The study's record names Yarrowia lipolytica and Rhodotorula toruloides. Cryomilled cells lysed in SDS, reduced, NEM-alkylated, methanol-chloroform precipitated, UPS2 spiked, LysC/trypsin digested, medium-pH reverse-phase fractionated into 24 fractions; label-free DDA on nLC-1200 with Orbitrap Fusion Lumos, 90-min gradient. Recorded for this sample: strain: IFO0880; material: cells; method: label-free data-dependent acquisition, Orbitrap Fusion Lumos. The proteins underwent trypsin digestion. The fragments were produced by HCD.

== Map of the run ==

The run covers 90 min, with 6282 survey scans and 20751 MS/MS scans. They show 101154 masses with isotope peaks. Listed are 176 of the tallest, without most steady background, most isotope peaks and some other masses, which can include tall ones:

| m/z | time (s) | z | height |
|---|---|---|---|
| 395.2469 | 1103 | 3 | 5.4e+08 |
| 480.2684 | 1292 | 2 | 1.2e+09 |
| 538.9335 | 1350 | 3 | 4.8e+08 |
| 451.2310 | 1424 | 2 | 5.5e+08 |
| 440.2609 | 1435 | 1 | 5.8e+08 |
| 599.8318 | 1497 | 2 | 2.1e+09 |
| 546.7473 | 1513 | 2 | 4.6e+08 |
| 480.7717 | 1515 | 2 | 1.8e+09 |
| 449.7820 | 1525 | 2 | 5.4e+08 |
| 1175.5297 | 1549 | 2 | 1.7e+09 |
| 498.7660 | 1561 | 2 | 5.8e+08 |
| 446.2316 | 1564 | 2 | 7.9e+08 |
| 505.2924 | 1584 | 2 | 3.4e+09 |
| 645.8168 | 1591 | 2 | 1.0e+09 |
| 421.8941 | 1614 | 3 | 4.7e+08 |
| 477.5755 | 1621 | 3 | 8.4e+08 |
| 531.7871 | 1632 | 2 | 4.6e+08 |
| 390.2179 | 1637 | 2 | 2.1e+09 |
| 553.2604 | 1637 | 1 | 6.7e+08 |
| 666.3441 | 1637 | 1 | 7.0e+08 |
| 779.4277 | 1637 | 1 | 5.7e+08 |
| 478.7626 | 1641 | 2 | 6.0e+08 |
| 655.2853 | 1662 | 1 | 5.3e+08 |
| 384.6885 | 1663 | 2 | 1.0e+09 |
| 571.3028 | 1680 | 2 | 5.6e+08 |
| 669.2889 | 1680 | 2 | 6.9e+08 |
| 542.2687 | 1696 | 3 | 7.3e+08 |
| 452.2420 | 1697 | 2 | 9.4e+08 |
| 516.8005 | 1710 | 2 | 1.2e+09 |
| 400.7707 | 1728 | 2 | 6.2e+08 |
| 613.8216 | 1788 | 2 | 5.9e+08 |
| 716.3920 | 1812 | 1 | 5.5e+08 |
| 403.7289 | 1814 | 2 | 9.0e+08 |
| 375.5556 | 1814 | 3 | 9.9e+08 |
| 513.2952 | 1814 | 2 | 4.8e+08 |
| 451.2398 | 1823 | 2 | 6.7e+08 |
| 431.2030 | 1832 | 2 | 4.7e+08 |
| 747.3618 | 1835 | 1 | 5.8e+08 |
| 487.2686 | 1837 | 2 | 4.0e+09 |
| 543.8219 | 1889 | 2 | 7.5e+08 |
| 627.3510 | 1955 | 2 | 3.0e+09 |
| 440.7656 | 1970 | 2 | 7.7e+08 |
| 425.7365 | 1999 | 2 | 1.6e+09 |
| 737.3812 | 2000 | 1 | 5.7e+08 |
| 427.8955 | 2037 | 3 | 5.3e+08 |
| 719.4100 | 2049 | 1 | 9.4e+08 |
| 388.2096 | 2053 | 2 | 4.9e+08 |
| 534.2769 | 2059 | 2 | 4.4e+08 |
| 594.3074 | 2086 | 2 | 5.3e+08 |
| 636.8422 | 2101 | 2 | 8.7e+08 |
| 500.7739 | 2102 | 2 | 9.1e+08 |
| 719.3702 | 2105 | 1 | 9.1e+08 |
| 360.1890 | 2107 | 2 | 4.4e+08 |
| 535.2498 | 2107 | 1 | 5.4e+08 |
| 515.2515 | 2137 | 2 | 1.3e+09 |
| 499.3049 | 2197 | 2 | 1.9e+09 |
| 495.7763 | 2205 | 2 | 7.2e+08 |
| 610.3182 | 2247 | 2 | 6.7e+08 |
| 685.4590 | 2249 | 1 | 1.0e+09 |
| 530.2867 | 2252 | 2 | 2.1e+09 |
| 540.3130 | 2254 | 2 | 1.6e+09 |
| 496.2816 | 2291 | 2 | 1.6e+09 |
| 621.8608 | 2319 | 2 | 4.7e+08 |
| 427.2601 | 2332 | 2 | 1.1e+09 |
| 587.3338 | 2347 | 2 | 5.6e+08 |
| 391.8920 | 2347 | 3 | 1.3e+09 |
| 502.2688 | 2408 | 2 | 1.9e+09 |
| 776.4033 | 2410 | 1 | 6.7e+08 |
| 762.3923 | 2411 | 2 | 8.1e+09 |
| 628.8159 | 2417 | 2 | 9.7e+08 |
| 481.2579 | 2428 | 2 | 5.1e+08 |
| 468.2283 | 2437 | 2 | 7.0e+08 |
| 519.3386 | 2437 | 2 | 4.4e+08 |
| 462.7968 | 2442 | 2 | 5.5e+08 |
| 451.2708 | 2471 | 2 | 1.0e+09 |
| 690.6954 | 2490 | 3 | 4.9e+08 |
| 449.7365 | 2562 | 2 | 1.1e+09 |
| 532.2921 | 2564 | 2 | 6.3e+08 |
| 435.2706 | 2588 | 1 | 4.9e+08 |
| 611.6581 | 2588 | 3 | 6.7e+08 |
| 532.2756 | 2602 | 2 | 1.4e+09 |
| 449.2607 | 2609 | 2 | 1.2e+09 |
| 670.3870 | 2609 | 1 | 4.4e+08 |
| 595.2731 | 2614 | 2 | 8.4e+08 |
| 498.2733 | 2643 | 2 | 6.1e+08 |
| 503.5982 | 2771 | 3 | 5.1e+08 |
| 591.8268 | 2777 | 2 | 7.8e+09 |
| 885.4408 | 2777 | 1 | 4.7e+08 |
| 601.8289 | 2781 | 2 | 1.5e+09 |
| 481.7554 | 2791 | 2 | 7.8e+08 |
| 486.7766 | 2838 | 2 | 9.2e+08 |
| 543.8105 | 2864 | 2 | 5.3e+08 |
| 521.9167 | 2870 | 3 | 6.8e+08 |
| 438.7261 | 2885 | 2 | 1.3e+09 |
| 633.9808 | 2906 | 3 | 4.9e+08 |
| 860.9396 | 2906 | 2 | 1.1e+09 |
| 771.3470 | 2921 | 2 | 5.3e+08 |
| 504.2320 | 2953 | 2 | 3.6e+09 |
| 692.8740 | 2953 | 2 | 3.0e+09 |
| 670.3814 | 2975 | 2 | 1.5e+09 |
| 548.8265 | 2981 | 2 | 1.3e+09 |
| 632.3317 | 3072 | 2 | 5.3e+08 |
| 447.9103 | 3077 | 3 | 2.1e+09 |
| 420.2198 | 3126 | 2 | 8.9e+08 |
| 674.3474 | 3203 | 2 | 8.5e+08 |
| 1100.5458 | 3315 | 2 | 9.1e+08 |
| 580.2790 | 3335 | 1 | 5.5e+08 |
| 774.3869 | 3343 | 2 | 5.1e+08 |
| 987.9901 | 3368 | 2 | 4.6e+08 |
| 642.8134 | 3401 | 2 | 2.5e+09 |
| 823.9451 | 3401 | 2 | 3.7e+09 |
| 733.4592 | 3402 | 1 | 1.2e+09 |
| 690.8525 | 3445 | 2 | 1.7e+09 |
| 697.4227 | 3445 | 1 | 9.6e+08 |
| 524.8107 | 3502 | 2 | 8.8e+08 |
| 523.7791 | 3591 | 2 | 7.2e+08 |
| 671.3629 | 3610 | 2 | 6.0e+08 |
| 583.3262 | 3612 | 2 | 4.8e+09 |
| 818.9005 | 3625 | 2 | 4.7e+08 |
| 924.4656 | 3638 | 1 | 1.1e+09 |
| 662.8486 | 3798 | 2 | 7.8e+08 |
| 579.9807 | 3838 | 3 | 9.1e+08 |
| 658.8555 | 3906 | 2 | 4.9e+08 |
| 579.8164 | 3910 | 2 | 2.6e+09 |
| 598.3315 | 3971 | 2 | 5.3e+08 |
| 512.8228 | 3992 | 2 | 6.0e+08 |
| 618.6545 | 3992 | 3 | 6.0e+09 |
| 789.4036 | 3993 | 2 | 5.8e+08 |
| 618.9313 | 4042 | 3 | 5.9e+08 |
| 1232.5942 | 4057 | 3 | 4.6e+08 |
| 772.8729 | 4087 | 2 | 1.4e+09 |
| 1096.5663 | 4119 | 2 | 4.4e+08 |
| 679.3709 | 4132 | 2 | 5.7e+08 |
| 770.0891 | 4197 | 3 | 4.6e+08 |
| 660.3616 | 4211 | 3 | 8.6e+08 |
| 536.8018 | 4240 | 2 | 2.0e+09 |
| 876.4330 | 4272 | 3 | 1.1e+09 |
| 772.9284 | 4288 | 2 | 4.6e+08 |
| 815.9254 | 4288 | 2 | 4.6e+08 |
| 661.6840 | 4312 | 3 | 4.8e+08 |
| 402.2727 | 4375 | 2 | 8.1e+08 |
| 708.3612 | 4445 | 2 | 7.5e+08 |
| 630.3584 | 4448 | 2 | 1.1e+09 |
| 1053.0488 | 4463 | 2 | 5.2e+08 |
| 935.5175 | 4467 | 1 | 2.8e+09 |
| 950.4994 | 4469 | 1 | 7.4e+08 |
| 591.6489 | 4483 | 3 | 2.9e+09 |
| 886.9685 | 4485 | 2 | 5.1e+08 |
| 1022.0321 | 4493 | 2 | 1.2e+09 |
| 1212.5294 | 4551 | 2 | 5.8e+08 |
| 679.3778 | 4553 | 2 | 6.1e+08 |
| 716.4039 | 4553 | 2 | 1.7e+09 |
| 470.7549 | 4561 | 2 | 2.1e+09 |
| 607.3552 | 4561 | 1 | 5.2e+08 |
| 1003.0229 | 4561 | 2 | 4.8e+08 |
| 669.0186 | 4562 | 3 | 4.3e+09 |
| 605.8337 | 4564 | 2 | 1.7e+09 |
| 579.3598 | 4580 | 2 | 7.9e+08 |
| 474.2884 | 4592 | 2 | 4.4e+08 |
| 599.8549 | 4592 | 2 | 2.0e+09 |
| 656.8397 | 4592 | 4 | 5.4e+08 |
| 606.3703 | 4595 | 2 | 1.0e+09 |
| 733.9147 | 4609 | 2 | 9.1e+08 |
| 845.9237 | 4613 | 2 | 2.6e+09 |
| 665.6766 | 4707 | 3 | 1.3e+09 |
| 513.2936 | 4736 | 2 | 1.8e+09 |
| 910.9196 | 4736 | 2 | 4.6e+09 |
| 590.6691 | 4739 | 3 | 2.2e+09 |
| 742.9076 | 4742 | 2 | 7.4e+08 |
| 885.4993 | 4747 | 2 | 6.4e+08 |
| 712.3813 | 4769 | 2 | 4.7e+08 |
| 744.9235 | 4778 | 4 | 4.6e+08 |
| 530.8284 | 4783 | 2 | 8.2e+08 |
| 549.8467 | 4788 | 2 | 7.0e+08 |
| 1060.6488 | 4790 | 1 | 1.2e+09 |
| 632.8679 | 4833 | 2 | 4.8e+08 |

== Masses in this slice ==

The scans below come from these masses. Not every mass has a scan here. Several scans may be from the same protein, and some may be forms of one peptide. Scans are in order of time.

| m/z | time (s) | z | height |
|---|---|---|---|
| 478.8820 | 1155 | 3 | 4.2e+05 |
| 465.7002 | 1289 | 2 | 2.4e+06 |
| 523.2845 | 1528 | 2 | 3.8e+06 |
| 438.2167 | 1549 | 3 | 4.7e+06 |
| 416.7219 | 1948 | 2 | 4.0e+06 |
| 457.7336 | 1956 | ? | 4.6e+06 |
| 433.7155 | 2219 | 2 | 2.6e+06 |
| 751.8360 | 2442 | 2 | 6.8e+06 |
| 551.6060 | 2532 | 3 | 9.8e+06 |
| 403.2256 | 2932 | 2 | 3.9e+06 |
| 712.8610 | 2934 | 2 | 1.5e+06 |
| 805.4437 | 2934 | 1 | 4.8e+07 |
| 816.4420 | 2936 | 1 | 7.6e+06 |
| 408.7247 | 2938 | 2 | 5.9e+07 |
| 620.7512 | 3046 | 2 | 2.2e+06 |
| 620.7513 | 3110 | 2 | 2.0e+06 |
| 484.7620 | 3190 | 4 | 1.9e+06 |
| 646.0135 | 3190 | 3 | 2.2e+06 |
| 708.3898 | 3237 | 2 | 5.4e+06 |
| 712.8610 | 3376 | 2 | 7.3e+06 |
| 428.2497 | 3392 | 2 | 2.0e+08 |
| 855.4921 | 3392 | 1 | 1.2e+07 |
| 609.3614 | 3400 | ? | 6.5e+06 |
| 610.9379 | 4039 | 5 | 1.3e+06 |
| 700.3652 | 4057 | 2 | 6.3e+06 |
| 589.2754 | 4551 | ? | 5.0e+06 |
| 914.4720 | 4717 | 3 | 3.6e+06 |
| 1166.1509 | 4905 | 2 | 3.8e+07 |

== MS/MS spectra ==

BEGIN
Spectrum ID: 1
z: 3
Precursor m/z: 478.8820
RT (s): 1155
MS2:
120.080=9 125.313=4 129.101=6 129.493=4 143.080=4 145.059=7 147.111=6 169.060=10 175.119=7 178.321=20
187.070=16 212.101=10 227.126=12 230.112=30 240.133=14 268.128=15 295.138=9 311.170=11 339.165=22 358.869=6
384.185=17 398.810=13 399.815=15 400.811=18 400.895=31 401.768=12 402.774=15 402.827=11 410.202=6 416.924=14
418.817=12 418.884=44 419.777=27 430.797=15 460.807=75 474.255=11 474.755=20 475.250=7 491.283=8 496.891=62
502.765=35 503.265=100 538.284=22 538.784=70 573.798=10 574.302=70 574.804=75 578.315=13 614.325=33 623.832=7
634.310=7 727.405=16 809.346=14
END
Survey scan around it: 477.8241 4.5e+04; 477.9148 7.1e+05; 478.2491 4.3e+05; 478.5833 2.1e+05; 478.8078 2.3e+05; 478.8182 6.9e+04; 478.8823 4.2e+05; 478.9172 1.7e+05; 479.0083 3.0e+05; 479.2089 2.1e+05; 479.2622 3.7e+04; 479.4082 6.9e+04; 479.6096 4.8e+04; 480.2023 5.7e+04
Ranking: not identified

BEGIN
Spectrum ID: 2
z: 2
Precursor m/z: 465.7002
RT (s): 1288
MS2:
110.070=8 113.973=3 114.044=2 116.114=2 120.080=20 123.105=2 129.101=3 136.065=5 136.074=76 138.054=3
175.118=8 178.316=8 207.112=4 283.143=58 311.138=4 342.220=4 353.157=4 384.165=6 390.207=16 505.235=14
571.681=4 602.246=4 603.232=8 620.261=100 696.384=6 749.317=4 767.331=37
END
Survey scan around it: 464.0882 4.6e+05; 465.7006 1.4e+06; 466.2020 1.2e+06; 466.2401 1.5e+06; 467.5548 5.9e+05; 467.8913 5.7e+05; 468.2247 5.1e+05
Ranking: unknown

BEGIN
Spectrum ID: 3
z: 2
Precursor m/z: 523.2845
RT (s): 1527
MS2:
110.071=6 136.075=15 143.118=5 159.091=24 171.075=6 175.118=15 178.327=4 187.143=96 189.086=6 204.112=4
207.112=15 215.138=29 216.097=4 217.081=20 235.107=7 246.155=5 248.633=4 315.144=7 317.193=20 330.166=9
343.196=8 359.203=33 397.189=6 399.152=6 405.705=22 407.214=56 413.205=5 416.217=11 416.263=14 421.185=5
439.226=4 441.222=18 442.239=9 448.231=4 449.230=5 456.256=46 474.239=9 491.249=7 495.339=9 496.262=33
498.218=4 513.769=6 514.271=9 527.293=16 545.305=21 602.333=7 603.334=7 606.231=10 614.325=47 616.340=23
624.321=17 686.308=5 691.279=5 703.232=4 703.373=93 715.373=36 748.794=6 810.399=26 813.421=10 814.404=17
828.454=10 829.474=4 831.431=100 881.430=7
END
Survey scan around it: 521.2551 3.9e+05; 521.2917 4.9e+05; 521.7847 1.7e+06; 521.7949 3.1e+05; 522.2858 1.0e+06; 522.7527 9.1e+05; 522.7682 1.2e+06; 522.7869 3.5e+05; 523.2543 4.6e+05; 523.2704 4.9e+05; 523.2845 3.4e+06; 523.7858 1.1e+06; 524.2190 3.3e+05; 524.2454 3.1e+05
Ranking:
1. TLQSAEVAAR (secure)
From: Uncharacterized protein (FGENESH: predicted gene_1.507, A0A0K3CBX6)
Peak assignments:
m/z 175.118: y1
m/z 246.155: y2
m/z 317.193: y3
m/z 416.263: y4
m/z 545.305: y5
m/z 616.340: y6
m/z 703.373: y7
m/z 831.431: y8
m/z 416.217: y8++
m/z 215.138: b2
m/z 343.196: b3
m/z 527.293: y5-H2O
m/z 813.421: y8-H2O
m/z 814.404: y8-NH3
m/z 407.214: y8-H2O++
m/z 413.205: b4-NH3
m/z 187.143: a2
m/z 216.097: internal QS

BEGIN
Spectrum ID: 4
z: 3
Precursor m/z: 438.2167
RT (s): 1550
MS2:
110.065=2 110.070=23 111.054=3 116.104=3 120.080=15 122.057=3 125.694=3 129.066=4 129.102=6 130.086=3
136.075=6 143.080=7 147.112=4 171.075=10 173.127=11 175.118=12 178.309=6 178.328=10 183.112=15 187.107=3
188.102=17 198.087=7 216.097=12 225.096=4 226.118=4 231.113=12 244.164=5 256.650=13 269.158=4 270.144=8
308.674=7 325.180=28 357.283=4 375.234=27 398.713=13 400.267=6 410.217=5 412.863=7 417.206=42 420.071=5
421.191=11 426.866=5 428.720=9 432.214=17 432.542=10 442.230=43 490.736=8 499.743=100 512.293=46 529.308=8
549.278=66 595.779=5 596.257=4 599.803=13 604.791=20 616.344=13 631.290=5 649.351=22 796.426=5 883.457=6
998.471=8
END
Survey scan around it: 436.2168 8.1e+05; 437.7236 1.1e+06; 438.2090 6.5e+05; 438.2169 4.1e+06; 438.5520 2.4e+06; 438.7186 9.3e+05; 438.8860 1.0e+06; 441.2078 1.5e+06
Ranking:
1. NTVDSFHHSLR (secure)
From: RuvB-like helicase 2 (Rt10032_c02g1035, A0A511K9I9)
Peak assignments:
m/z 175.118: y1
m/z 375.234: y3
m/z 512.293: y4
m/z 256.650: y4++
m/z 649.351: y5
m/z 325.180: y5++
m/z 796.426: y6
m/z 398.713: y6++
m/z 883.457: y7
m/z 442.230: y7++
m/z 998.471: y8
m/z 499.743: y8++
m/z 549.278: y9++
m/z 599.803: y10++
m/z 216.097: b2
m/z 490.736: y8-H2O++
m/z 198.087: b2-H2O
m/z 188.102: a2
m/z 432.214: precursor-H2O+++
m/z 432.542: precursor-NH3+++
m/z 225.096: internal HS
m/z 110.070: immonium H
m/z 120.080: immonium F

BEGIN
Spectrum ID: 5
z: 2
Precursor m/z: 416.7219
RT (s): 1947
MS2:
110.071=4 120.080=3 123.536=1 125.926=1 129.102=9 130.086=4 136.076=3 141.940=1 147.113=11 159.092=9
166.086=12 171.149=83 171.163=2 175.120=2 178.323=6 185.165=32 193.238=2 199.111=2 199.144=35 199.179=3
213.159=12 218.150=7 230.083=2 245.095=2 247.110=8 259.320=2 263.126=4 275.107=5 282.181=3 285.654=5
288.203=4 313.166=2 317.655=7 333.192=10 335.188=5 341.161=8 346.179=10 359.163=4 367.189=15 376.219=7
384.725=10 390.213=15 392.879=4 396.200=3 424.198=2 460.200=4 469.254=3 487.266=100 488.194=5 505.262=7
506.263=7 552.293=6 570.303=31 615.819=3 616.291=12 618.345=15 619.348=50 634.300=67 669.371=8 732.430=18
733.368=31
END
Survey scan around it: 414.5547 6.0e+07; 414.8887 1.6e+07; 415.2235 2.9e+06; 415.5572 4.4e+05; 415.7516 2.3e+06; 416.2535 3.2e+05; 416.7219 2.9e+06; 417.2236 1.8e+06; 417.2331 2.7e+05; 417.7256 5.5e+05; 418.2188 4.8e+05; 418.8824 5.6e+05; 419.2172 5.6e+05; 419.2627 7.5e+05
Ranking:
1. VVM[Oxidation]PGWK (secure)
From: K Homology domain-containing protein (AAT19DRAFT_13109, A0A2T0ADL2)
Peak assignments:
m/z 147.113: y1
m/z 333.192: y2
m/z 390.213: y3
m/z 487.266: y4
m/z 634.300: y5
m/z 317.655: y5++
m/z 733.368: y6
m/z 367.189: y6++
m/z 199.144: b2
m/z 346.179: b3
m/z 129.102: y1-H2O
m/z 130.086: y1-NH3
m/z 469.254: y4-H2O
m/z 570.303: y5-CH4SO
m/z 285.654: y5-CH4SO++
m/z 669.371: y6-CH4SO
m/z 335.188: y6-CH4SO++
m/z 282.181: b3-CH4SO
m/z 171.149: a2
m/z 384.725: precursor-CH4SO++
m/z 245.095: internal M[Oxidation]P
m/z 247.110: internal VM[Oxidation]
m/z 341.161: internal PGW
m/z 488.194: internal M[Oxidation]PGW
m/z 159.092: immonium W

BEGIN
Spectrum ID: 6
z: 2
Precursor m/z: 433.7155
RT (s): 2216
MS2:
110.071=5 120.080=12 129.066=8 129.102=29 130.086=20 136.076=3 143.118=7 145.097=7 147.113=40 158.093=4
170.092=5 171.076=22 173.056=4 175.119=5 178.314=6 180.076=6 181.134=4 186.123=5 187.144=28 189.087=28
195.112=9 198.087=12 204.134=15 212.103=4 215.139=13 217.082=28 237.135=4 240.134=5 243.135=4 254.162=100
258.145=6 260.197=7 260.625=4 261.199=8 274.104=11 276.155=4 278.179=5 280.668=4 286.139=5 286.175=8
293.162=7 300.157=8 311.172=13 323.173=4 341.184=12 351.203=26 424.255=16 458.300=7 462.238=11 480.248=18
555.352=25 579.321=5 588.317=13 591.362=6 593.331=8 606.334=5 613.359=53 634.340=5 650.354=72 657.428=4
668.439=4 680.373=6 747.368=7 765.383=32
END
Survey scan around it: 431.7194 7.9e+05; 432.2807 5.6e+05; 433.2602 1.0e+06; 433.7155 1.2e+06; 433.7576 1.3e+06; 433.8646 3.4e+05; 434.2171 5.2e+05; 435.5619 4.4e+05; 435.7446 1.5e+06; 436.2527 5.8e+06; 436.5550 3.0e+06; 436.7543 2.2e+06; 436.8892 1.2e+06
Ranking:
1. TDGIEFGK (secure)
From: Transcription elongation factor (FGENESH: predicted gene_2.605, A0A0K3CAK6)
Peak assignments:
m/z 147.113: y1
m/z 204.134: y2
m/z 351.203: y3
m/z 480.248: y4
m/z 593.331: y5
m/z 650.354: y6
m/z 765.383: y7
m/z 217.082: b2
m/z 274.104: b3
m/z 129.102: y1-H2O
m/z 130.086: y1-NH3
m/z 186.123: y2-H2O
m/z 462.238: y4-H2O
m/z 747.368: y7-H2O
m/z 189.087: a2
m/z 286.139: internal DGI
m/z 300.157: internal GIE
m/z 120.080: immonium F

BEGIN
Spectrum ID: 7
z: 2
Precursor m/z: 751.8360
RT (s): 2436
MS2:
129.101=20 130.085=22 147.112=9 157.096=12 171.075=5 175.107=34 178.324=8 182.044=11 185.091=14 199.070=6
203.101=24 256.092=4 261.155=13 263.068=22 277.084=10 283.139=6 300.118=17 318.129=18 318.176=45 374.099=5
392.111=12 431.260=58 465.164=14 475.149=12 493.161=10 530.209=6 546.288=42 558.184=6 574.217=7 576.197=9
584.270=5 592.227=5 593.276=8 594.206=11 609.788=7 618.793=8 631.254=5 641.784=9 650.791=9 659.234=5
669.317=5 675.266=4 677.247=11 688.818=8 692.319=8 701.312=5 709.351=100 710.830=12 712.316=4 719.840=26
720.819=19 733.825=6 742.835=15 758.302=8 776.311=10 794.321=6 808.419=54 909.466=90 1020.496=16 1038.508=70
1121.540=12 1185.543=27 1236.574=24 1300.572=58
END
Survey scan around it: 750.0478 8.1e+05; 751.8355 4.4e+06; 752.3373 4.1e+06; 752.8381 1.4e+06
Ranking:
1. TTDM[Oxidation]ETVYDLGNK (secure)
From: RuvB-like helicase 2 (Rt10032_c02g1035, A0A511K9I9)
Peak assignments:
m/z 147.112: y1
m/z 261.155: y2
m/z 318.176: y3
m/z 431.260: y4
m/z 546.288: y5
m/z 709.351: y6
m/z 808.419: y7
m/z 909.466: y8
m/z 1038.508: y9
m/z 1185.543: y10
m/z 593.276: y10++
m/z 1300.572: y11
m/z 650.791: y11++
m/z 701.312: y12++
m/z 203.101: b2
m/z 318.129: b3
m/z 465.164: b4
m/z 594.206: b5
m/z 794.321: b7
m/z 129.101: y1-H2O
m/z 130.085: y1-NH3
m/z 692.319: y6-NH3
m/z 1020.496: y9-H2O
m/z 1121.540: y10-CH4SO
m/z 584.270: y10-H2O++
m/z 1236.574: y11-CH4SO
m/z 618.793: y11-CH4SO++
m/z 641.784: y11-H2O++
m/z 669.317: y12-CH4SO++
m/z 185.091: b2-H2O
m/z 300.118: b3-H2O
m/z 530.209: b5-CH4SO
m/z 576.197: b5-H2O
m/z 631.254: b6-CH4SO
m/z 677.247: b6-H2O
m/z 776.311: b7-H2O
m/z 175.107: a2
m/z 719.840: precursor-CH4SO++
m/z 742.835: precursor-H2O++
m/z 263.068: internal DM[Oxidation]
m/z 277.084: internal M[Oxidation]E
m/z 374.099: internal DM[Oxidation]E-H2O
m/z 392.111: internal DM[Oxidation]E
m/z 493.161: internal TDM[Oxidation]E

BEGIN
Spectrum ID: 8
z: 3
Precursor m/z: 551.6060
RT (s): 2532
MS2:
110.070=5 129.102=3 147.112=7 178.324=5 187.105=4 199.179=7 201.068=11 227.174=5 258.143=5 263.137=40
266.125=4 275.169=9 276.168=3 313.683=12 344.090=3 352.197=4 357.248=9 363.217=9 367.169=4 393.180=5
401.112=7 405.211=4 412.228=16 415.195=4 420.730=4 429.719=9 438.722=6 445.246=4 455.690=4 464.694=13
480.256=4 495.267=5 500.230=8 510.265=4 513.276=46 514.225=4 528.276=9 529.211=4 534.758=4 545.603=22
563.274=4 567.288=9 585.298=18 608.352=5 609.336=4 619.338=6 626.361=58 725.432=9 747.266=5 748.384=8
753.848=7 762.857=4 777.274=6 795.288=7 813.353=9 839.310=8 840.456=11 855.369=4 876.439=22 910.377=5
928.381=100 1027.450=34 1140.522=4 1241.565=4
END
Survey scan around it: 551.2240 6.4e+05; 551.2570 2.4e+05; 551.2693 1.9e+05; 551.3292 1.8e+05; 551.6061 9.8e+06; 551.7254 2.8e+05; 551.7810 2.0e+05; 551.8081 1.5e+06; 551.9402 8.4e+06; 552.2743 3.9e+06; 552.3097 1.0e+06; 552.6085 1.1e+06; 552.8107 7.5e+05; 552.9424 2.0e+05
Ranking:
1. EREIGC[Nethylmaleimide]DVLTHQK (secure)
From: methylisocitrate lyase (FGENESH: predicted gene_5.234, A0A0K3CD57)
Peak assignments:
m/z 147.112: y1
m/z 275.169: y2
m/z 412.228: y3
m/z 513.276: y4
m/z 626.361: y5
m/z 313.683: y5++
m/z 725.432: y6
m/z 363.217: y6++
m/z 840.456: y7
m/z 420.730: y7++
m/z 534.758: y8++
m/z 563.274: y9++
m/z 415.195: b3
m/z 528.276: b4
m/z 585.298: b5
m/z 813.353: b6
m/z 928.381: b7
m/z 464.694: b7++
m/z 1027.450: b8
m/z 514.225: b8++
m/z 1140.522: b9
m/z 1241.565: b10
m/z 753.848: b12++
m/z 129.102: y1-H2O
m/z 258.143: y2-NH3
m/z 495.267: y4-H2O
m/z 608.352: y5-H2O
m/z 609.336: y5-NH3
m/z 510.265: b4-H2O
m/z 567.288: b5-H2O
m/z 910.377: b7-H2O
m/z 455.690: b7-H2O++
m/z 545.603: precursor-H2O+++
m/z 266.125: internal HQ
m/z 344.090: internal C[Nethylmaleimide]D
m/z 352.197: internal LTH
m/z 367.169: internal THQ
m/z 401.112: internal GC[Nethylmaleimide]D
m/z 480.256: internal LTHQ
m/z 110.070: immonium H

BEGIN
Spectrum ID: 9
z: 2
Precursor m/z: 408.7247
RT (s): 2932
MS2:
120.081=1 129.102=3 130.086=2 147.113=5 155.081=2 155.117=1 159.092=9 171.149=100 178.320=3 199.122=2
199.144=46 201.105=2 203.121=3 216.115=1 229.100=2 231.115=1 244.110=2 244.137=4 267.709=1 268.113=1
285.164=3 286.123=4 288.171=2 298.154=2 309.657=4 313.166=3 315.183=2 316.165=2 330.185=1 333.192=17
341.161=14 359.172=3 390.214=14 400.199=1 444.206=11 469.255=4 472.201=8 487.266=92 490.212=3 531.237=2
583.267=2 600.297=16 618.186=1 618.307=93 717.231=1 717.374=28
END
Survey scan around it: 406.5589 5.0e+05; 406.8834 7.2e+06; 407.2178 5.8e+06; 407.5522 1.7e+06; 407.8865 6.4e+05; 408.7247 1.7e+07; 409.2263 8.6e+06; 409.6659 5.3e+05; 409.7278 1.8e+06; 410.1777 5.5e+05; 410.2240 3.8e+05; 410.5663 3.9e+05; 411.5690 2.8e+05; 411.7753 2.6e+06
Against scan 5, this peptide measures about 15.99 Da lighter. Recurring here: that scan's b2, y1, y2, y3 and y4. Moved by the same mass, divided by the ion's charge: scan 5's b3 to 330.185, y5 to 618.307, y5++ to 309.657, y6 to 717.374.
Ranking:
1. VVMPGWK (secure)
From: K Homology domain-containing protein (AAT19DRAFT_13109, A0A2T0ADL2)
Peak assignments:
m/z 147.113: y1
m/z 333.192: y2
m/z 390.214: y3
m/z 487.266: y4
m/z 244.137: y4++
m/z 618.307: y5
m/z 309.657: y5++
m/z 717.374: y6
m/z 199.144: b2
m/z 330.185: b3
m/z 129.102: y1-H2O
m/z 130.086: y1-NH3
m/z 315.183: y2-H2O
m/z 316.165: y2-NH3
m/z 469.255: y4-H2O
m/z 171.149: a2
m/z 155.081: internal PG
m/z 201.105: internal MP-CO
m/z 203.121: internal VM-CO
m/z 216.115: internal GW-CO
m/z 229.100: internal MP
m/z 231.115: internal VM
m/z 244.110: internal GW
m/z 286.123: internal MPG
m/z 341.161: internal PGW
m/z 472.201: internal MPGW
m/z 159.092: immonium W

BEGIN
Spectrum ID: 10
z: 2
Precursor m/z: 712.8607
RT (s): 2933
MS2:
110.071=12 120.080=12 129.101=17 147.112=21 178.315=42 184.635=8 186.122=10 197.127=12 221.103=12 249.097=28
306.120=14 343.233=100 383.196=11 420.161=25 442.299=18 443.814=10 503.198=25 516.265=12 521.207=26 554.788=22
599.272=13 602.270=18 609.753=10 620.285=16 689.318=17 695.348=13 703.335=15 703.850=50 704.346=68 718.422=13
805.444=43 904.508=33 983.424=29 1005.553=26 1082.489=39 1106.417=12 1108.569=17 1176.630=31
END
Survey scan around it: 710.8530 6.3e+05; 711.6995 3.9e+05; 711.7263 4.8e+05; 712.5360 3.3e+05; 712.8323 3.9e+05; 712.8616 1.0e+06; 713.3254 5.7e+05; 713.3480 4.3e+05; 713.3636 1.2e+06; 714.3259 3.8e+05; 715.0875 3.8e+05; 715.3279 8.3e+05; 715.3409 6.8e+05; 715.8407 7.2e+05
Ranking:
1. [Glu->pyro-Glu]-EHGNTVSFEVPVK (favoured)
From: K Homology domain-containing protein (AAT19DRAFT_13109, A0A2T0ADL2), if the peptide is right
Peak assignments:
m/z 147.112: y1
m/z 343.233: y3
m/z 442.299: y4
m/z 718.422: y6
m/z 805.444: y7
m/z 904.508: y8
m/z 1005.553: y9
m/z 1176.630: y11
m/z 249.097: b2
m/z 306.120: b3
m/z 420.161: b4
m/z 521.207: b5
m/z 620.285: b6
m/z 983.424: b9
m/z 1082.489: b10
m/z 129.101: y1-H2O
m/z 503.198: b5-H2O
m/z 602.270: b6-H2O
m/z 221.103: a2
m/z 703.850: precursor-H2O++
m/z 704.346: precursor-NH3++
m/z 197.127: internal VP
m/z 110.071: immonium H
m/z 120.080: immonium F

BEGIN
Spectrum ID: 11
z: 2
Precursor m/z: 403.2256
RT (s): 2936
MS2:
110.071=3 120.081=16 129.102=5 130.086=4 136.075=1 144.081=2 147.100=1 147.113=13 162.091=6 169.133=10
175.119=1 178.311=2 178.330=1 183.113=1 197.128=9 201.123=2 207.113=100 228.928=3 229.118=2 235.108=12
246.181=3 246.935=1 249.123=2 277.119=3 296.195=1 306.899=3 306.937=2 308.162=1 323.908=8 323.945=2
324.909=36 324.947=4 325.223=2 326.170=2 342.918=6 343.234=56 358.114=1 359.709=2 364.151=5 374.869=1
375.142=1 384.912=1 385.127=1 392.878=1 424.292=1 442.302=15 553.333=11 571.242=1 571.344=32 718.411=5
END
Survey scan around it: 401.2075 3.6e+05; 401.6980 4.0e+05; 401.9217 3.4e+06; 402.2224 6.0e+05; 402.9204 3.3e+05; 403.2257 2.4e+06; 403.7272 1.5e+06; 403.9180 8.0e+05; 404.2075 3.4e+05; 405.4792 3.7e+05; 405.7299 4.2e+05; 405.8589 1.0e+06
Ranking:
1. SFEVPVK (secure)
From: K Homology domain-containing protein (AAT19DRAFT_13109, A0A2T0ADL2)
Peak assignments:
m/z 147.113: y1
m/z 246.181: y2
m/z 343.234: y3
m/z 442.302: y4
m/z 571.344: y5
m/z 718.411: y6
m/z 359.709: y6++
m/z 235.108: b2
m/z 364.151: b3
m/z 129.102: y1-H2O
m/z 130.086: y1-NH3
m/z 325.223: y3-H2O
m/z 424.292: y4-H2O
m/z 553.333: y5-H2O
m/z 207.113: a2
m/z 169.133: internal VP-CO
m/z 197.128: internal VP
m/z 201.123: internal EV-CO
m/z 229.118: internal EV
m/z 249.123: internal FE-CO
m/z 277.119: internal FE
m/z 296.195: internal VPV
m/z 308.162: internal EVP-H2O
m/z 326.170: internal EVP
m/z 120.081: immonium F

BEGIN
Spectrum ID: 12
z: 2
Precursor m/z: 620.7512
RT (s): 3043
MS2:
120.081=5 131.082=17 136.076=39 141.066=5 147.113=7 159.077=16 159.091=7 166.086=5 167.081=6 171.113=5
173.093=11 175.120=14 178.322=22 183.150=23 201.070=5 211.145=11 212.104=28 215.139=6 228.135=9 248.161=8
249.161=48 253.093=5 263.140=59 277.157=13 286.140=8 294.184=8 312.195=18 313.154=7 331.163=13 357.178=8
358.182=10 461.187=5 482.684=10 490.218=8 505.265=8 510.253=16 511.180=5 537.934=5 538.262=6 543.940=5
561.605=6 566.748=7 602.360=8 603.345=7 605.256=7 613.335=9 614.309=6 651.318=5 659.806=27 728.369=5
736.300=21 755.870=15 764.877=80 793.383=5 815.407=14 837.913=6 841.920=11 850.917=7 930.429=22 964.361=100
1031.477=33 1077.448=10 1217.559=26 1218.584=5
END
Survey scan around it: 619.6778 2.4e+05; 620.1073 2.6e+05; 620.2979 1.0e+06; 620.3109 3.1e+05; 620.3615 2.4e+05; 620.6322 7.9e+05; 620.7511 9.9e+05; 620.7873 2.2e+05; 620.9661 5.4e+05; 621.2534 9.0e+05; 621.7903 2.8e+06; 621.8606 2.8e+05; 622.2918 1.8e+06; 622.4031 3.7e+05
Ranking:
1. YLC[Nethylmaleimide]MDEADR (secure)
From: RNA helicase (RHTO0S_03e12684g, A0A061ANK5)
Peak assignments:
m/z 175.120: y1
m/z 605.256: y5
m/z 736.300: y6
m/z 964.361: y7
m/z 482.684: y7++
m/z 1077.448: y8
m/z 277.157: b2
m/z 249.161: a2
m/z 136.076: immonium Y

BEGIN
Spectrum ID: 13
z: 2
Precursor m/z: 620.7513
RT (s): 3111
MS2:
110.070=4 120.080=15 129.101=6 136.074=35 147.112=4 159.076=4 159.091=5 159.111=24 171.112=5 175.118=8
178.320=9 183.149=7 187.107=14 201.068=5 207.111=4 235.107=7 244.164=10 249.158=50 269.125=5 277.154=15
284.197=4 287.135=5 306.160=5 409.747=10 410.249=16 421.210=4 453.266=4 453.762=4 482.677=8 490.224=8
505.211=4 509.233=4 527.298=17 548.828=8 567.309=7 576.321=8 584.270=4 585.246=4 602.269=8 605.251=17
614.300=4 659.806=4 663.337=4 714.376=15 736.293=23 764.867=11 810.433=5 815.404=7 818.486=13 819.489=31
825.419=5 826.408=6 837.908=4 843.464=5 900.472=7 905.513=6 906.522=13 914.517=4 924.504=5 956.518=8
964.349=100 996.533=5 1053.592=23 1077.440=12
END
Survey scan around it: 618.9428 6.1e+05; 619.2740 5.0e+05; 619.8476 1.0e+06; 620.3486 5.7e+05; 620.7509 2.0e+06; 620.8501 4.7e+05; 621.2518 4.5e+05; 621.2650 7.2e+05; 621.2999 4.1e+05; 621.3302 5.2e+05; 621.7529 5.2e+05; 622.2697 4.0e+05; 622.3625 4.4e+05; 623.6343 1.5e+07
Same precursor as scan 12. The peaks in common include scan 12's b2, y1, y5, y6, y7, y7++ and y8.
Ranking:
1. YLC[Nethylmaleimide]MDEADR (secure)
From: RNA helicase (RHTO0S_03e12684g, A0A061ANK5)
Peak assignments:
m/z 175.118: y1
m/z 490.224: y4
m/z 605.251: y5
m/z 736.293: y6
m/z 964.349: y7
m/z 482.677: y7++
m/z 1077.440: y8
m/z 277.154: b2
m/z 505.211: b3
m/z 249.158: a2
m/z 136.074: immonium Y

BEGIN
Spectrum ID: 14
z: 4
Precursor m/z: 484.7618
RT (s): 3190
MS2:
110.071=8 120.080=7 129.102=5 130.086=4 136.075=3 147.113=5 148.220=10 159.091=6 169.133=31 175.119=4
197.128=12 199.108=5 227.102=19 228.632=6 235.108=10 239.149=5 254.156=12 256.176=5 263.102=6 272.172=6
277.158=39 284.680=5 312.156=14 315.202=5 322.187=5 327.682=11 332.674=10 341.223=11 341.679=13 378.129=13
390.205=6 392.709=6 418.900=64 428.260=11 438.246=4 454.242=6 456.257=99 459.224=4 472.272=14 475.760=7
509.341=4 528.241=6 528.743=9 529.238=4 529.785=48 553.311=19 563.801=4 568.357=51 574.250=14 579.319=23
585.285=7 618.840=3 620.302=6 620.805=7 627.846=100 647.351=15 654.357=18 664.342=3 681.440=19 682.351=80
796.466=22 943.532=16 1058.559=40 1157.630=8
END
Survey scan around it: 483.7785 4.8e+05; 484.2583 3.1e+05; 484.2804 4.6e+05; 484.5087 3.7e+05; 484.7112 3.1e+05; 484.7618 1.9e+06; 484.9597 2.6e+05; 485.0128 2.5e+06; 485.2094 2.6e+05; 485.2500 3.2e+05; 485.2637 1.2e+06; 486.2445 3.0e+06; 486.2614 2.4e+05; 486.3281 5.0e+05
Ranking:
1. VRAEPEPVDFDLPRPAK (secure)
From: Uncharacterized protein (FGENESH: predicted gene_5.421, A0A0K3CEN9)
Peak assignments:
m/z 147.113: y1
m/z 315.202: y3
m/z 568.357: y5
m/z 284.680: y5++
m/z 681.440: y6
m/z 341.223: y6++
m/z 796.466: y7
m/z 943.532: y8
m/z 472.272: y8++
m/z 1058.559: y9
m/z 529.785: y9++
m/z 1157.630: y10
m/z 579.319: y10++
m/z 627.846: y11++
m/z 418.900: y11+++
m/z 256.176: b2
m/z 456.257: b4
m/z 228.632: b4++
m/z 553.311: b5
m/z 277.158: b5++
m/z 682.351: b6
m/z 341.679: b6++
m/z 390.205: b7++
m/z 129.102: y1-H2O
m/z 130.086: y1-NH3
m/z 618.840: y11-H2O++
m/z 239.149: b2-NH3
m/z 120.080: b2-NH3++
m/z 438.246: b4-H2O
m/z 664.342: b6-H2O
m/z 332.674: b6-H2O++
m/z 428.260: a4
m/z 654.357: a6
m/z 169.133: internal PV-CO
m/z 197.128: internal PV
m/z 199.108: internal EP-CO
m/z 227.102: internal EP
m/z 235.108: internal DF-CO
m/z 263.102: internal DF
m/z 312.156: internal PVD
m/z 378.129: internal DFD
m/z 454.242: internal RAEP
m/z 459.224: internal PVDF
m/z 574.250: internal PVDFD

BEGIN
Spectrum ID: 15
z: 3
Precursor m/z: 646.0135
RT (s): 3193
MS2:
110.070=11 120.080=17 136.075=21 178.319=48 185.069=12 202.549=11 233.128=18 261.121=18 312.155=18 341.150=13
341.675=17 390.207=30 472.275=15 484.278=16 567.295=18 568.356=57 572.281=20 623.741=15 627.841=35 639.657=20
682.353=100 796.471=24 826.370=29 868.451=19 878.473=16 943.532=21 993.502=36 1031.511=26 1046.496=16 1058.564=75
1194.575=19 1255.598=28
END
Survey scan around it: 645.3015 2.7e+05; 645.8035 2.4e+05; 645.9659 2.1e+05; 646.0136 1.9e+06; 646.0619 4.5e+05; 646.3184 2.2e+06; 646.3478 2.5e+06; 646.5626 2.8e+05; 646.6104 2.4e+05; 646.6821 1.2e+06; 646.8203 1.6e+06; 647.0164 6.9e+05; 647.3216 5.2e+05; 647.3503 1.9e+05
The same neutral mass as scan 14, at another charge and at about the same time. Shared peaks include that scan's b6++, b7++, y5, y7, y8, y8++, y9 and y11++.
Ranking:
1. VRAEPEPVDFDLPRPAK (probable)
From: Uncharacterized protein (FGENESH: predicted gene_5.421, A0A0K3CEN9)
Peak assignments:
m/z 568.356: y5
m/z 796.471: y7
m/z 943.532: y8
m/z 472.275: y8++
m/z 1058.564: y9
m/z 627.841: y11++
m/z 682.353: b6
m/z 341.675: b6++
m/z 390.207: b7++
m/z 878.473: b8
m/z 993.502: b9
m/z 1255.598: b11
m/z 120.080: b2-NH3++
m/z 312.155: internal PVD

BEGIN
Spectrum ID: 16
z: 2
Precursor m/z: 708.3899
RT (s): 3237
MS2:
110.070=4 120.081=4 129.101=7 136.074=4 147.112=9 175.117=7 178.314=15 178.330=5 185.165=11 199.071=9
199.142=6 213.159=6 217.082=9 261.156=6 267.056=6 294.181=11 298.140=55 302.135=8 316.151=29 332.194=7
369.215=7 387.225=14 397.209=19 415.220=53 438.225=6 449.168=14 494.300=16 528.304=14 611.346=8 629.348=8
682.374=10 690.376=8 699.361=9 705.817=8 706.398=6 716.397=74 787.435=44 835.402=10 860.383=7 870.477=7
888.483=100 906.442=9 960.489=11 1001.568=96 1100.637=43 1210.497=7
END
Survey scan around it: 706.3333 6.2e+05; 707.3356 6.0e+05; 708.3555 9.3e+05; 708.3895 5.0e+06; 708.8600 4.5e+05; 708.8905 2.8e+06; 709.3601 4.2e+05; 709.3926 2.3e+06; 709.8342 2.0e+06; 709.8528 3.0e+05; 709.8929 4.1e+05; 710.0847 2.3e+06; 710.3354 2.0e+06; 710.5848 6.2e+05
Ranking:
1. DTVVITAPTSVANK (secure)
From: K Homology domain-containing protein (AAT19DRAFT_13109, A0A2T0ADL2)
Peak assignments:
m/z 147.112: y1
m/z 261.156: y2
m/z 332.194: y3
m/z 716.397: y7
m/z 787.435: y8
m/z 888.483: y9
m/z 1001.568: y10
m/z 1100.637: y11
m/z 217.082: b2
m/z 316.151: b3
m/z 415.220: b4
m/z 528.304: b5
m/z 629.348: b6
m/z 129.101: y1-H2O
m/z 699.361: y7-NH3
m/z 870.477: y9-H2O
m/z 199.071: b2-H2O
m/z 298.140: b3-H2O
m/z 397.209: b4-H2O
m/z 611.346: b6-H2O
m/z 682.374: b7-H2O
m/z 387.225: a4
m/z 185.165: internal VI-CO
m/z 213.159: internal VI

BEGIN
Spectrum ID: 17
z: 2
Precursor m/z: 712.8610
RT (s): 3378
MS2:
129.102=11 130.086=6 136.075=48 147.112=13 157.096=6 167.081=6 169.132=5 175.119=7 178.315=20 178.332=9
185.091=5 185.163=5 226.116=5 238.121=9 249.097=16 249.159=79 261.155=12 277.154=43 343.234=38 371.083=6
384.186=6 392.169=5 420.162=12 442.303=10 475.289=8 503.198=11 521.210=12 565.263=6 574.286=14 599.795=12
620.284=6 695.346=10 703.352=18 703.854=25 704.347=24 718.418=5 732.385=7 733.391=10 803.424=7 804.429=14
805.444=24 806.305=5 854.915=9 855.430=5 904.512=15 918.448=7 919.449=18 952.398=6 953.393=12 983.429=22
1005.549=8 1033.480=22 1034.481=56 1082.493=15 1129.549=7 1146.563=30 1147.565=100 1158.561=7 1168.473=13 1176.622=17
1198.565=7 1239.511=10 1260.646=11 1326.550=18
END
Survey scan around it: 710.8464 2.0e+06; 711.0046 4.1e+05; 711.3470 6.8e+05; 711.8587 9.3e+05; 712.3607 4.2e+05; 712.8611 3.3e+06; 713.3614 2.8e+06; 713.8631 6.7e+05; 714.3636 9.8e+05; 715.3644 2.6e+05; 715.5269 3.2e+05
Against scan 11, this peptide measures about 619.27 Da heavier. Shared peaks include that scan's y1, y3, y4 and y6. Shifted by that mass: that scan's b3 to 983.429 (b9 here).
Ranking:
1. [Glu->pyro-Glu]-EHGNTVSFEVPVK (favoured)
From: K Homology domain-containing protein (AAT19DRAFT_13109, A0A2T0ADL2), if the peptide is right
Peak assignments:
m/z 147.112: y1
m/z 343.234: y3
m/z 442.303: y4
m/z 718.418: y6
m/z 805.444: y7
m/z 904.512: y8
m/z 1005.549: y9
m/z 1176.622: y11
m/z 249.097: b2
m/z 420.162: b4
m/z 521.210: b5
m/z 620.284: b6
m/z 983.429: b9
m/z 1082.493: b10
m/z 129.102: y1-H2O
m/z 130.086: y1-NH3
m/z 503.198: b5-H2O
m/z 392.169: a4
m/z 703.854: precursor-H2O++
m/z 704.347: precursor-NH3++

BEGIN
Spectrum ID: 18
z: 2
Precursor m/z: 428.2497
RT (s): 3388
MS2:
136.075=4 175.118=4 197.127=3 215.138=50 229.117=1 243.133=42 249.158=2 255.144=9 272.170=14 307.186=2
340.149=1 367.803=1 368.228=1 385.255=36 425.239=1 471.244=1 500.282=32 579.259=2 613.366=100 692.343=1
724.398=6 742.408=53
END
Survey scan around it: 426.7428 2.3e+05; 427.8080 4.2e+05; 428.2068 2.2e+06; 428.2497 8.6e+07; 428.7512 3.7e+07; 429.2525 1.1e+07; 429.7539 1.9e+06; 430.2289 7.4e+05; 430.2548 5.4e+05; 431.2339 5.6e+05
Ranking:
1. IEIDIPR (probable)
2. LELDLPR (outside chance)
The sequence fits with Ile and with Leu.
From: K Homology domain-containing protein (AAT19DRAFT_13109, A0A2T0ADL2)
Peak assignments (best match):
m/z 175.118: y1
m/z 272.170: y2
m/z 385.255: y3
m/z 500.282: y4
m/z 613.366: y5
m/z 307.186: y5++
m/z 742.408: y6
m/z 243.133: b2
m/z 471.244: b4
m/z 255.144: y2-NH3
m/z 368.228: y3-NH3
m/z 724.398: y6-H2O
m/z 215.138: a2
m/z 229.117: internal ID

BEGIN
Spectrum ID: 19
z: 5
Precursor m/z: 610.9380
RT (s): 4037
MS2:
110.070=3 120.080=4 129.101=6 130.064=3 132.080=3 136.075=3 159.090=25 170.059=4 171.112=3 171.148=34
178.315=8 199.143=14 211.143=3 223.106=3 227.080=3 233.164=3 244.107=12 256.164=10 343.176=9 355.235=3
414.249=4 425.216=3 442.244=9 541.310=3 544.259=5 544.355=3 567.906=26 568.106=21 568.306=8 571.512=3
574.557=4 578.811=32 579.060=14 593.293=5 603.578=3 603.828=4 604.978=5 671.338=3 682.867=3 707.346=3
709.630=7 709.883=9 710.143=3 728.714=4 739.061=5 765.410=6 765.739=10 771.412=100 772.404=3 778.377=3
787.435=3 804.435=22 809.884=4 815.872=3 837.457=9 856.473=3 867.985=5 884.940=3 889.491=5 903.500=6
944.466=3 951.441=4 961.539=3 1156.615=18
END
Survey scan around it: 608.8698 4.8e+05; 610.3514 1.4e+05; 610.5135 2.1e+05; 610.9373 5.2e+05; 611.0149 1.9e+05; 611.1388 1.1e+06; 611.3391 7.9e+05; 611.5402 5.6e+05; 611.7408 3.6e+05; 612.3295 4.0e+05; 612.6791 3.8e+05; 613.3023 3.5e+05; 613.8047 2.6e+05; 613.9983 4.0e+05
Ranking:
1. VVWGVVVPSANHATVIGHGAQALQDLQRK (probable)
From: K Homology domain-containing protein (AAT19DRAFT_13109, A0A2T0ADL2)
Peak assignments:
m/z 544.355: y4
m/z 787.435: y6
m/z 682.867: y12++
m/z 867.985: y16++
m/z 903.500: y17++
m/z 739.061: y21+++
m/z 1156.615: y22++
m/z 771.412: y22+++
m/z 804.435: y23+++
m/z 837.457: y24+++
m/z 889.491: y26+++
m/z 199.143: b2
m/z 442.244: b4
m/z 541.310: b5
m/z 129.101: y1-H2O
m/z 414.249: y3-NH3
m/z 171.148: a2
m/z 171.112: internal IG
m/z 244.107: internal WG
m/z 256.164: internal GVV
m/z 343.176: internal VWG
m/z 355.235: internal GVVV
m/z 110.070: immonium H
m/z 159.090: immonium W

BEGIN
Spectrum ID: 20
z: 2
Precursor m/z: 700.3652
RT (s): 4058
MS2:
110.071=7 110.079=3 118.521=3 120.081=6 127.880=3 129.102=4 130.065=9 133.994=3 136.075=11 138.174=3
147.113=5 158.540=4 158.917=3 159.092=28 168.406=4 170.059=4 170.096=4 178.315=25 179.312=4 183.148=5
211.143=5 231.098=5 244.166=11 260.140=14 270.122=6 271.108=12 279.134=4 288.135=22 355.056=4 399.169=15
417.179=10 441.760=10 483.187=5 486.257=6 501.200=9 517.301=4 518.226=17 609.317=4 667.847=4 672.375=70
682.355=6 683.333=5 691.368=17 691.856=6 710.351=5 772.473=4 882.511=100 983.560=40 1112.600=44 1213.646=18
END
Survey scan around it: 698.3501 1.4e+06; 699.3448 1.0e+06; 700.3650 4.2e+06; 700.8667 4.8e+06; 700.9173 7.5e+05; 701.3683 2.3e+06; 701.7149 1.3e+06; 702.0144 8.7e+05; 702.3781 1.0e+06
Ranking:
1. WTETPLPPFSPK (secure)
From: BY PROTMAP: gi|472588206|gb|EMS25678.1| pentatricopeptide repeat protein [Rhodosporidium toruloides NP11] gi|647395992|emb|CDR37987.1| RHTO0S03e01618g1_1 [Rhodosporidium toruloides] (FGENESH: predicted gene_8.95, A0A0K3CF99)
Peak assignments:
m/z 147.113: y1
m/z 244.166: y2
m/z 672.375: y6
m/z 882.511: y8
m/z 441.760: y8++
m/z 983.560: y9
m/z 1112.600: y10
m/z 1213.646: y11
m/z 288.135: b2
m/z 417.179: b3
m/z 518.226: b4
m/z 129.102: y1-H2O
m/z 270.122: b2-H2O
m/z 399.169: b3-H2O
m/z 710.351: b6-H2O
m/z 260.140: a2
m/z 691.368: precursor-H2O++
m/z 691.856: precursor-NH3++
m/z 183.148: internal PL-CO
m/z 211.143: internal PL
m/z 231.098: internal TE
m/z 120.081: immonium F
m/z 159.092: immonium W

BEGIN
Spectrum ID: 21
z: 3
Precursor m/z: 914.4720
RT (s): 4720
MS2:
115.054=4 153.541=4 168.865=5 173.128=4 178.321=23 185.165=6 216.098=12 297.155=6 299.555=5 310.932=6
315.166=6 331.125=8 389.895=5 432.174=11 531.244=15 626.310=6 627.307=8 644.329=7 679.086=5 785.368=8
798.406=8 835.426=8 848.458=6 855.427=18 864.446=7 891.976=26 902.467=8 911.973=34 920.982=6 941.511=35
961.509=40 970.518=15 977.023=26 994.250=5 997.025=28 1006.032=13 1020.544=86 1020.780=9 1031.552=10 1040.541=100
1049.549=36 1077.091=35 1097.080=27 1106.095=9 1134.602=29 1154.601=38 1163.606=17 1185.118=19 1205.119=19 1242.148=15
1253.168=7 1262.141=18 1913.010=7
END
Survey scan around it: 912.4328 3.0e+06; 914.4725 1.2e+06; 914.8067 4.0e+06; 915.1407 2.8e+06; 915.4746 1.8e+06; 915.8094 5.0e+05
Ranking: unidentified

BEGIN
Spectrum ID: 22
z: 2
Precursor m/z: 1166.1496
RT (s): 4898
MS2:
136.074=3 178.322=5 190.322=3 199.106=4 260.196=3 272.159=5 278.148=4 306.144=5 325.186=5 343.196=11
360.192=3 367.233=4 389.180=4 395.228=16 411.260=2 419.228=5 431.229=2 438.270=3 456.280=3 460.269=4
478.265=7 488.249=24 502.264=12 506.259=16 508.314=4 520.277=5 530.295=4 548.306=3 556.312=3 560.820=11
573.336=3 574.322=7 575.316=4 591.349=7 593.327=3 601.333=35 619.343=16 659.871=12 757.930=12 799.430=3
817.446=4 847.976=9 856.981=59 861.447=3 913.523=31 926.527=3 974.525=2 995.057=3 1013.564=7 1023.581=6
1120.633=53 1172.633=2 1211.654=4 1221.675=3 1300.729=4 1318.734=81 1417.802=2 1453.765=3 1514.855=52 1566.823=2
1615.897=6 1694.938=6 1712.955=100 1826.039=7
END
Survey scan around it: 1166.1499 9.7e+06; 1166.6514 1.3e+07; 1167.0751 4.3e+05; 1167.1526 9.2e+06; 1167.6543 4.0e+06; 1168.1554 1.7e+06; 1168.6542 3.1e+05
Ranking:
1. TVAAYLPTPVPTPPPAGAAVAELK (secure)
From: BY PROTMAP: gi|472583525|gb|EMS21158.1| galactose-proton symport [Rhodosporidium toruloides NP11] gi|647396887|emb|CDR39548.1| RHTO0S04e06304g1_1 [Rhodosporidium toruloides] (FGENESH: predicted gene_1.263, A0A0K3C6X8)
Peak assignments:
m/z 260.196: y2
m/z 926.527: y10
m/z 1023.581: y11
m/z 1120.633: y12
m/z 560.820: y12++
m/z 1221.675: y13
m/z 1318.734: y14
m/z 659.871: y14++
m/z 1417.802: y15
m/z 1514.855: y16
m/z 757.930: y16++
m/z 1615.897: y17
m/z 1712.955: y18
m/z 856.981: y18++
m/z 1826.039: y19
m/z 913.523: y19++
m/z 995.057: y20++
m/z 272.159: b3
m/z 343.196: b4
m/z 506.259: b5
m/z 619.343: b6
m/z 817.446: b8
m/z 1013.564: b10
m/z 1211.654: b12
m/z 1300.729: y14-H2O
m/z 1694.938: y18-H2O
m/z 847.976: y18-H2O++
m/z 325.186: b4-H2O
m/z 488.249: b5-H2O
m/z 601.333: b6-H2O
m/z 799.430: b8-H2O
m/z 478.265: a5
m/z 591.349: a6
m/z 199.106: internal PT
m/z 306.144: internal AAY
m/z 395.228: internal PTPV
m/z 419.228: internal AAYL
m/z 593.327: internal PTPVPT
m/z 136.074: immonium Y

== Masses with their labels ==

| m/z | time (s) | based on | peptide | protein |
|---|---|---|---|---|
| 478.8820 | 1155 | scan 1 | no label | - |
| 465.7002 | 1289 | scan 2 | no label | - |
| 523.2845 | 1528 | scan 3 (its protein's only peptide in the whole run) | TLQSAEVAAR | Uncharacterized protein (A0A0K3CBX6) (rests on one peptide) |
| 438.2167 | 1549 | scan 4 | NTVDSFHHSLR | RuvB-like helicase 2 (A0A511K9I9) |
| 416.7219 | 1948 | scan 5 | VVM[Oxidation]PGWK | K Homology domain-containing protein (A0A2T0ADL2) |
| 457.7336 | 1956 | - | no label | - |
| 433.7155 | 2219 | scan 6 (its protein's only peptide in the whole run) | TDGIEFGK | Transcription elongation factor (A0A0K3CAK6) (rests on one peptide) |
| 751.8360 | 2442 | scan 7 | TTDM[Oxidation]ETVYDLGNK | RuvB-like helicase 2 (A0A511K9I9) |
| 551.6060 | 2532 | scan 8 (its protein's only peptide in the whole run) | EREIGC[Nethylmaleimide]DVLTHQK | methylisocitrate lyase (A0A0K3CD57) (rests on one peptide) |
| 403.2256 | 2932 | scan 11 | SFEVPVK | K Homology domain-containing protein (A0A2T0ADL2) |
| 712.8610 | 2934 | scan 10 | [Glu->pyro-Glu]-EHGNTVSFEVPVK (uncertain) | K Homology domain-containing protein (A0A2T0ADL2), if the peptide is right |
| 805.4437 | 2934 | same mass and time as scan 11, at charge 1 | SFEVPVK | K Homology domain-containing protein (A0A2T0ADL2) |
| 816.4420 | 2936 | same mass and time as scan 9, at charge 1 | VVMPGWK | K Homology domain-containing protein (A0A2T0ADL2) |
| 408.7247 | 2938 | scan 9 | VVMPGWK | K Homology domain-containing protein (A0A2T0ADL2) |
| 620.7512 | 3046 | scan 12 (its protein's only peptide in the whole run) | YLC[Nethylmaleimide]MDEADR | RNA helicase (A0A061ANK5) (rests on one peptide) |
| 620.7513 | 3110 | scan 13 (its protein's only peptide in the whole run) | YLC[Nethylmaleimide]MDEADR | RNA helicase (A0A061ANK5) (rests on one peptide) |
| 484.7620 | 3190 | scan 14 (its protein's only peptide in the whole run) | VRAEPEPVDFDLPRPAK | Uncharacterized protein (A0A0K3CEN9) (rests on one peptide) |
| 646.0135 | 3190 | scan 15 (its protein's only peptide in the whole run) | VRAEPEPVDFDLPRPAK | Uncharacterized protein (A0A0K3CEN9) (rests on one peptide) |
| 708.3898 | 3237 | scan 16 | DTVVITAPTSVANK | K Homology domain-containing protein (A0A2T0ADL2) |
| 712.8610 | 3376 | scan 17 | [Glu->pyro-Glu]-EHGNTVSFEVPVK (uncertain) | K Homology domain-containing protein (A0A2T0ADL2), if the peptide is right |
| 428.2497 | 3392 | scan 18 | IEIDIPR | K Homology domain-containing protein (A0A2T0ADL2) |
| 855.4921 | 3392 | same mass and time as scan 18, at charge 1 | IEIDIPR | K Homology domain-containing protein (A0A2T0ADL2) |
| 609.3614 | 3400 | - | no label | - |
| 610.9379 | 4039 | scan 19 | VVWGVVVPSANHATVIGHGAQALQDLQRK | K Homology domain-containing protein (A0A2T0ADL2) |
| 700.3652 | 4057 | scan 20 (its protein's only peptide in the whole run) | WTETPLPPFSPK | BY PROTMAP: gi|472588206|gb|EMS25678.1| pentatricopeptide repeat protein [Rhodosporidium toruloides NP11] gi|647395992|emb|CDR37987.1| RHTO0S03e01618g1_1 [Rhodosporidium toruloides] (A0A0K3CF99) (rests on one peptide) |
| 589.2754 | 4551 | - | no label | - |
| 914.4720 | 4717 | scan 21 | no label | - |
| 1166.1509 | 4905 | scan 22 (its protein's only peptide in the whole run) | TVAAYLPTPVPTPPPAGAAVAELK | BY PROTMAP: gi|472583525|gb|EMS21158.1| galactose-proton symport [Rhodosporidium toruloides NP11] gi|647396887|emb|CDR39548.1| RHTO0S04e06304g1_1 [Rhodosporidium toruloides] (A0A0K3C6X8) (rests on one peptide) |

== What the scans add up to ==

- Scans 4 and 7: 2 peptides of RuvB-like helicase 2 (Rt10032_c02g1035, A0A511K9I9). These scans cover residues 162-174 and 646-656 of its 1149 residues.
- Scans 5, 9, 11, 16, 18 and 19: 5 peptides of K Homology domain-containing protein (AAT19DRAFT_13109, A0A2T0ADL2). These scans cover residues 904-910, 978-984, 1028-1041, 1057-1085 and 1090-1096 of its 1363 residues. Scans 10 and 17 may belong here too.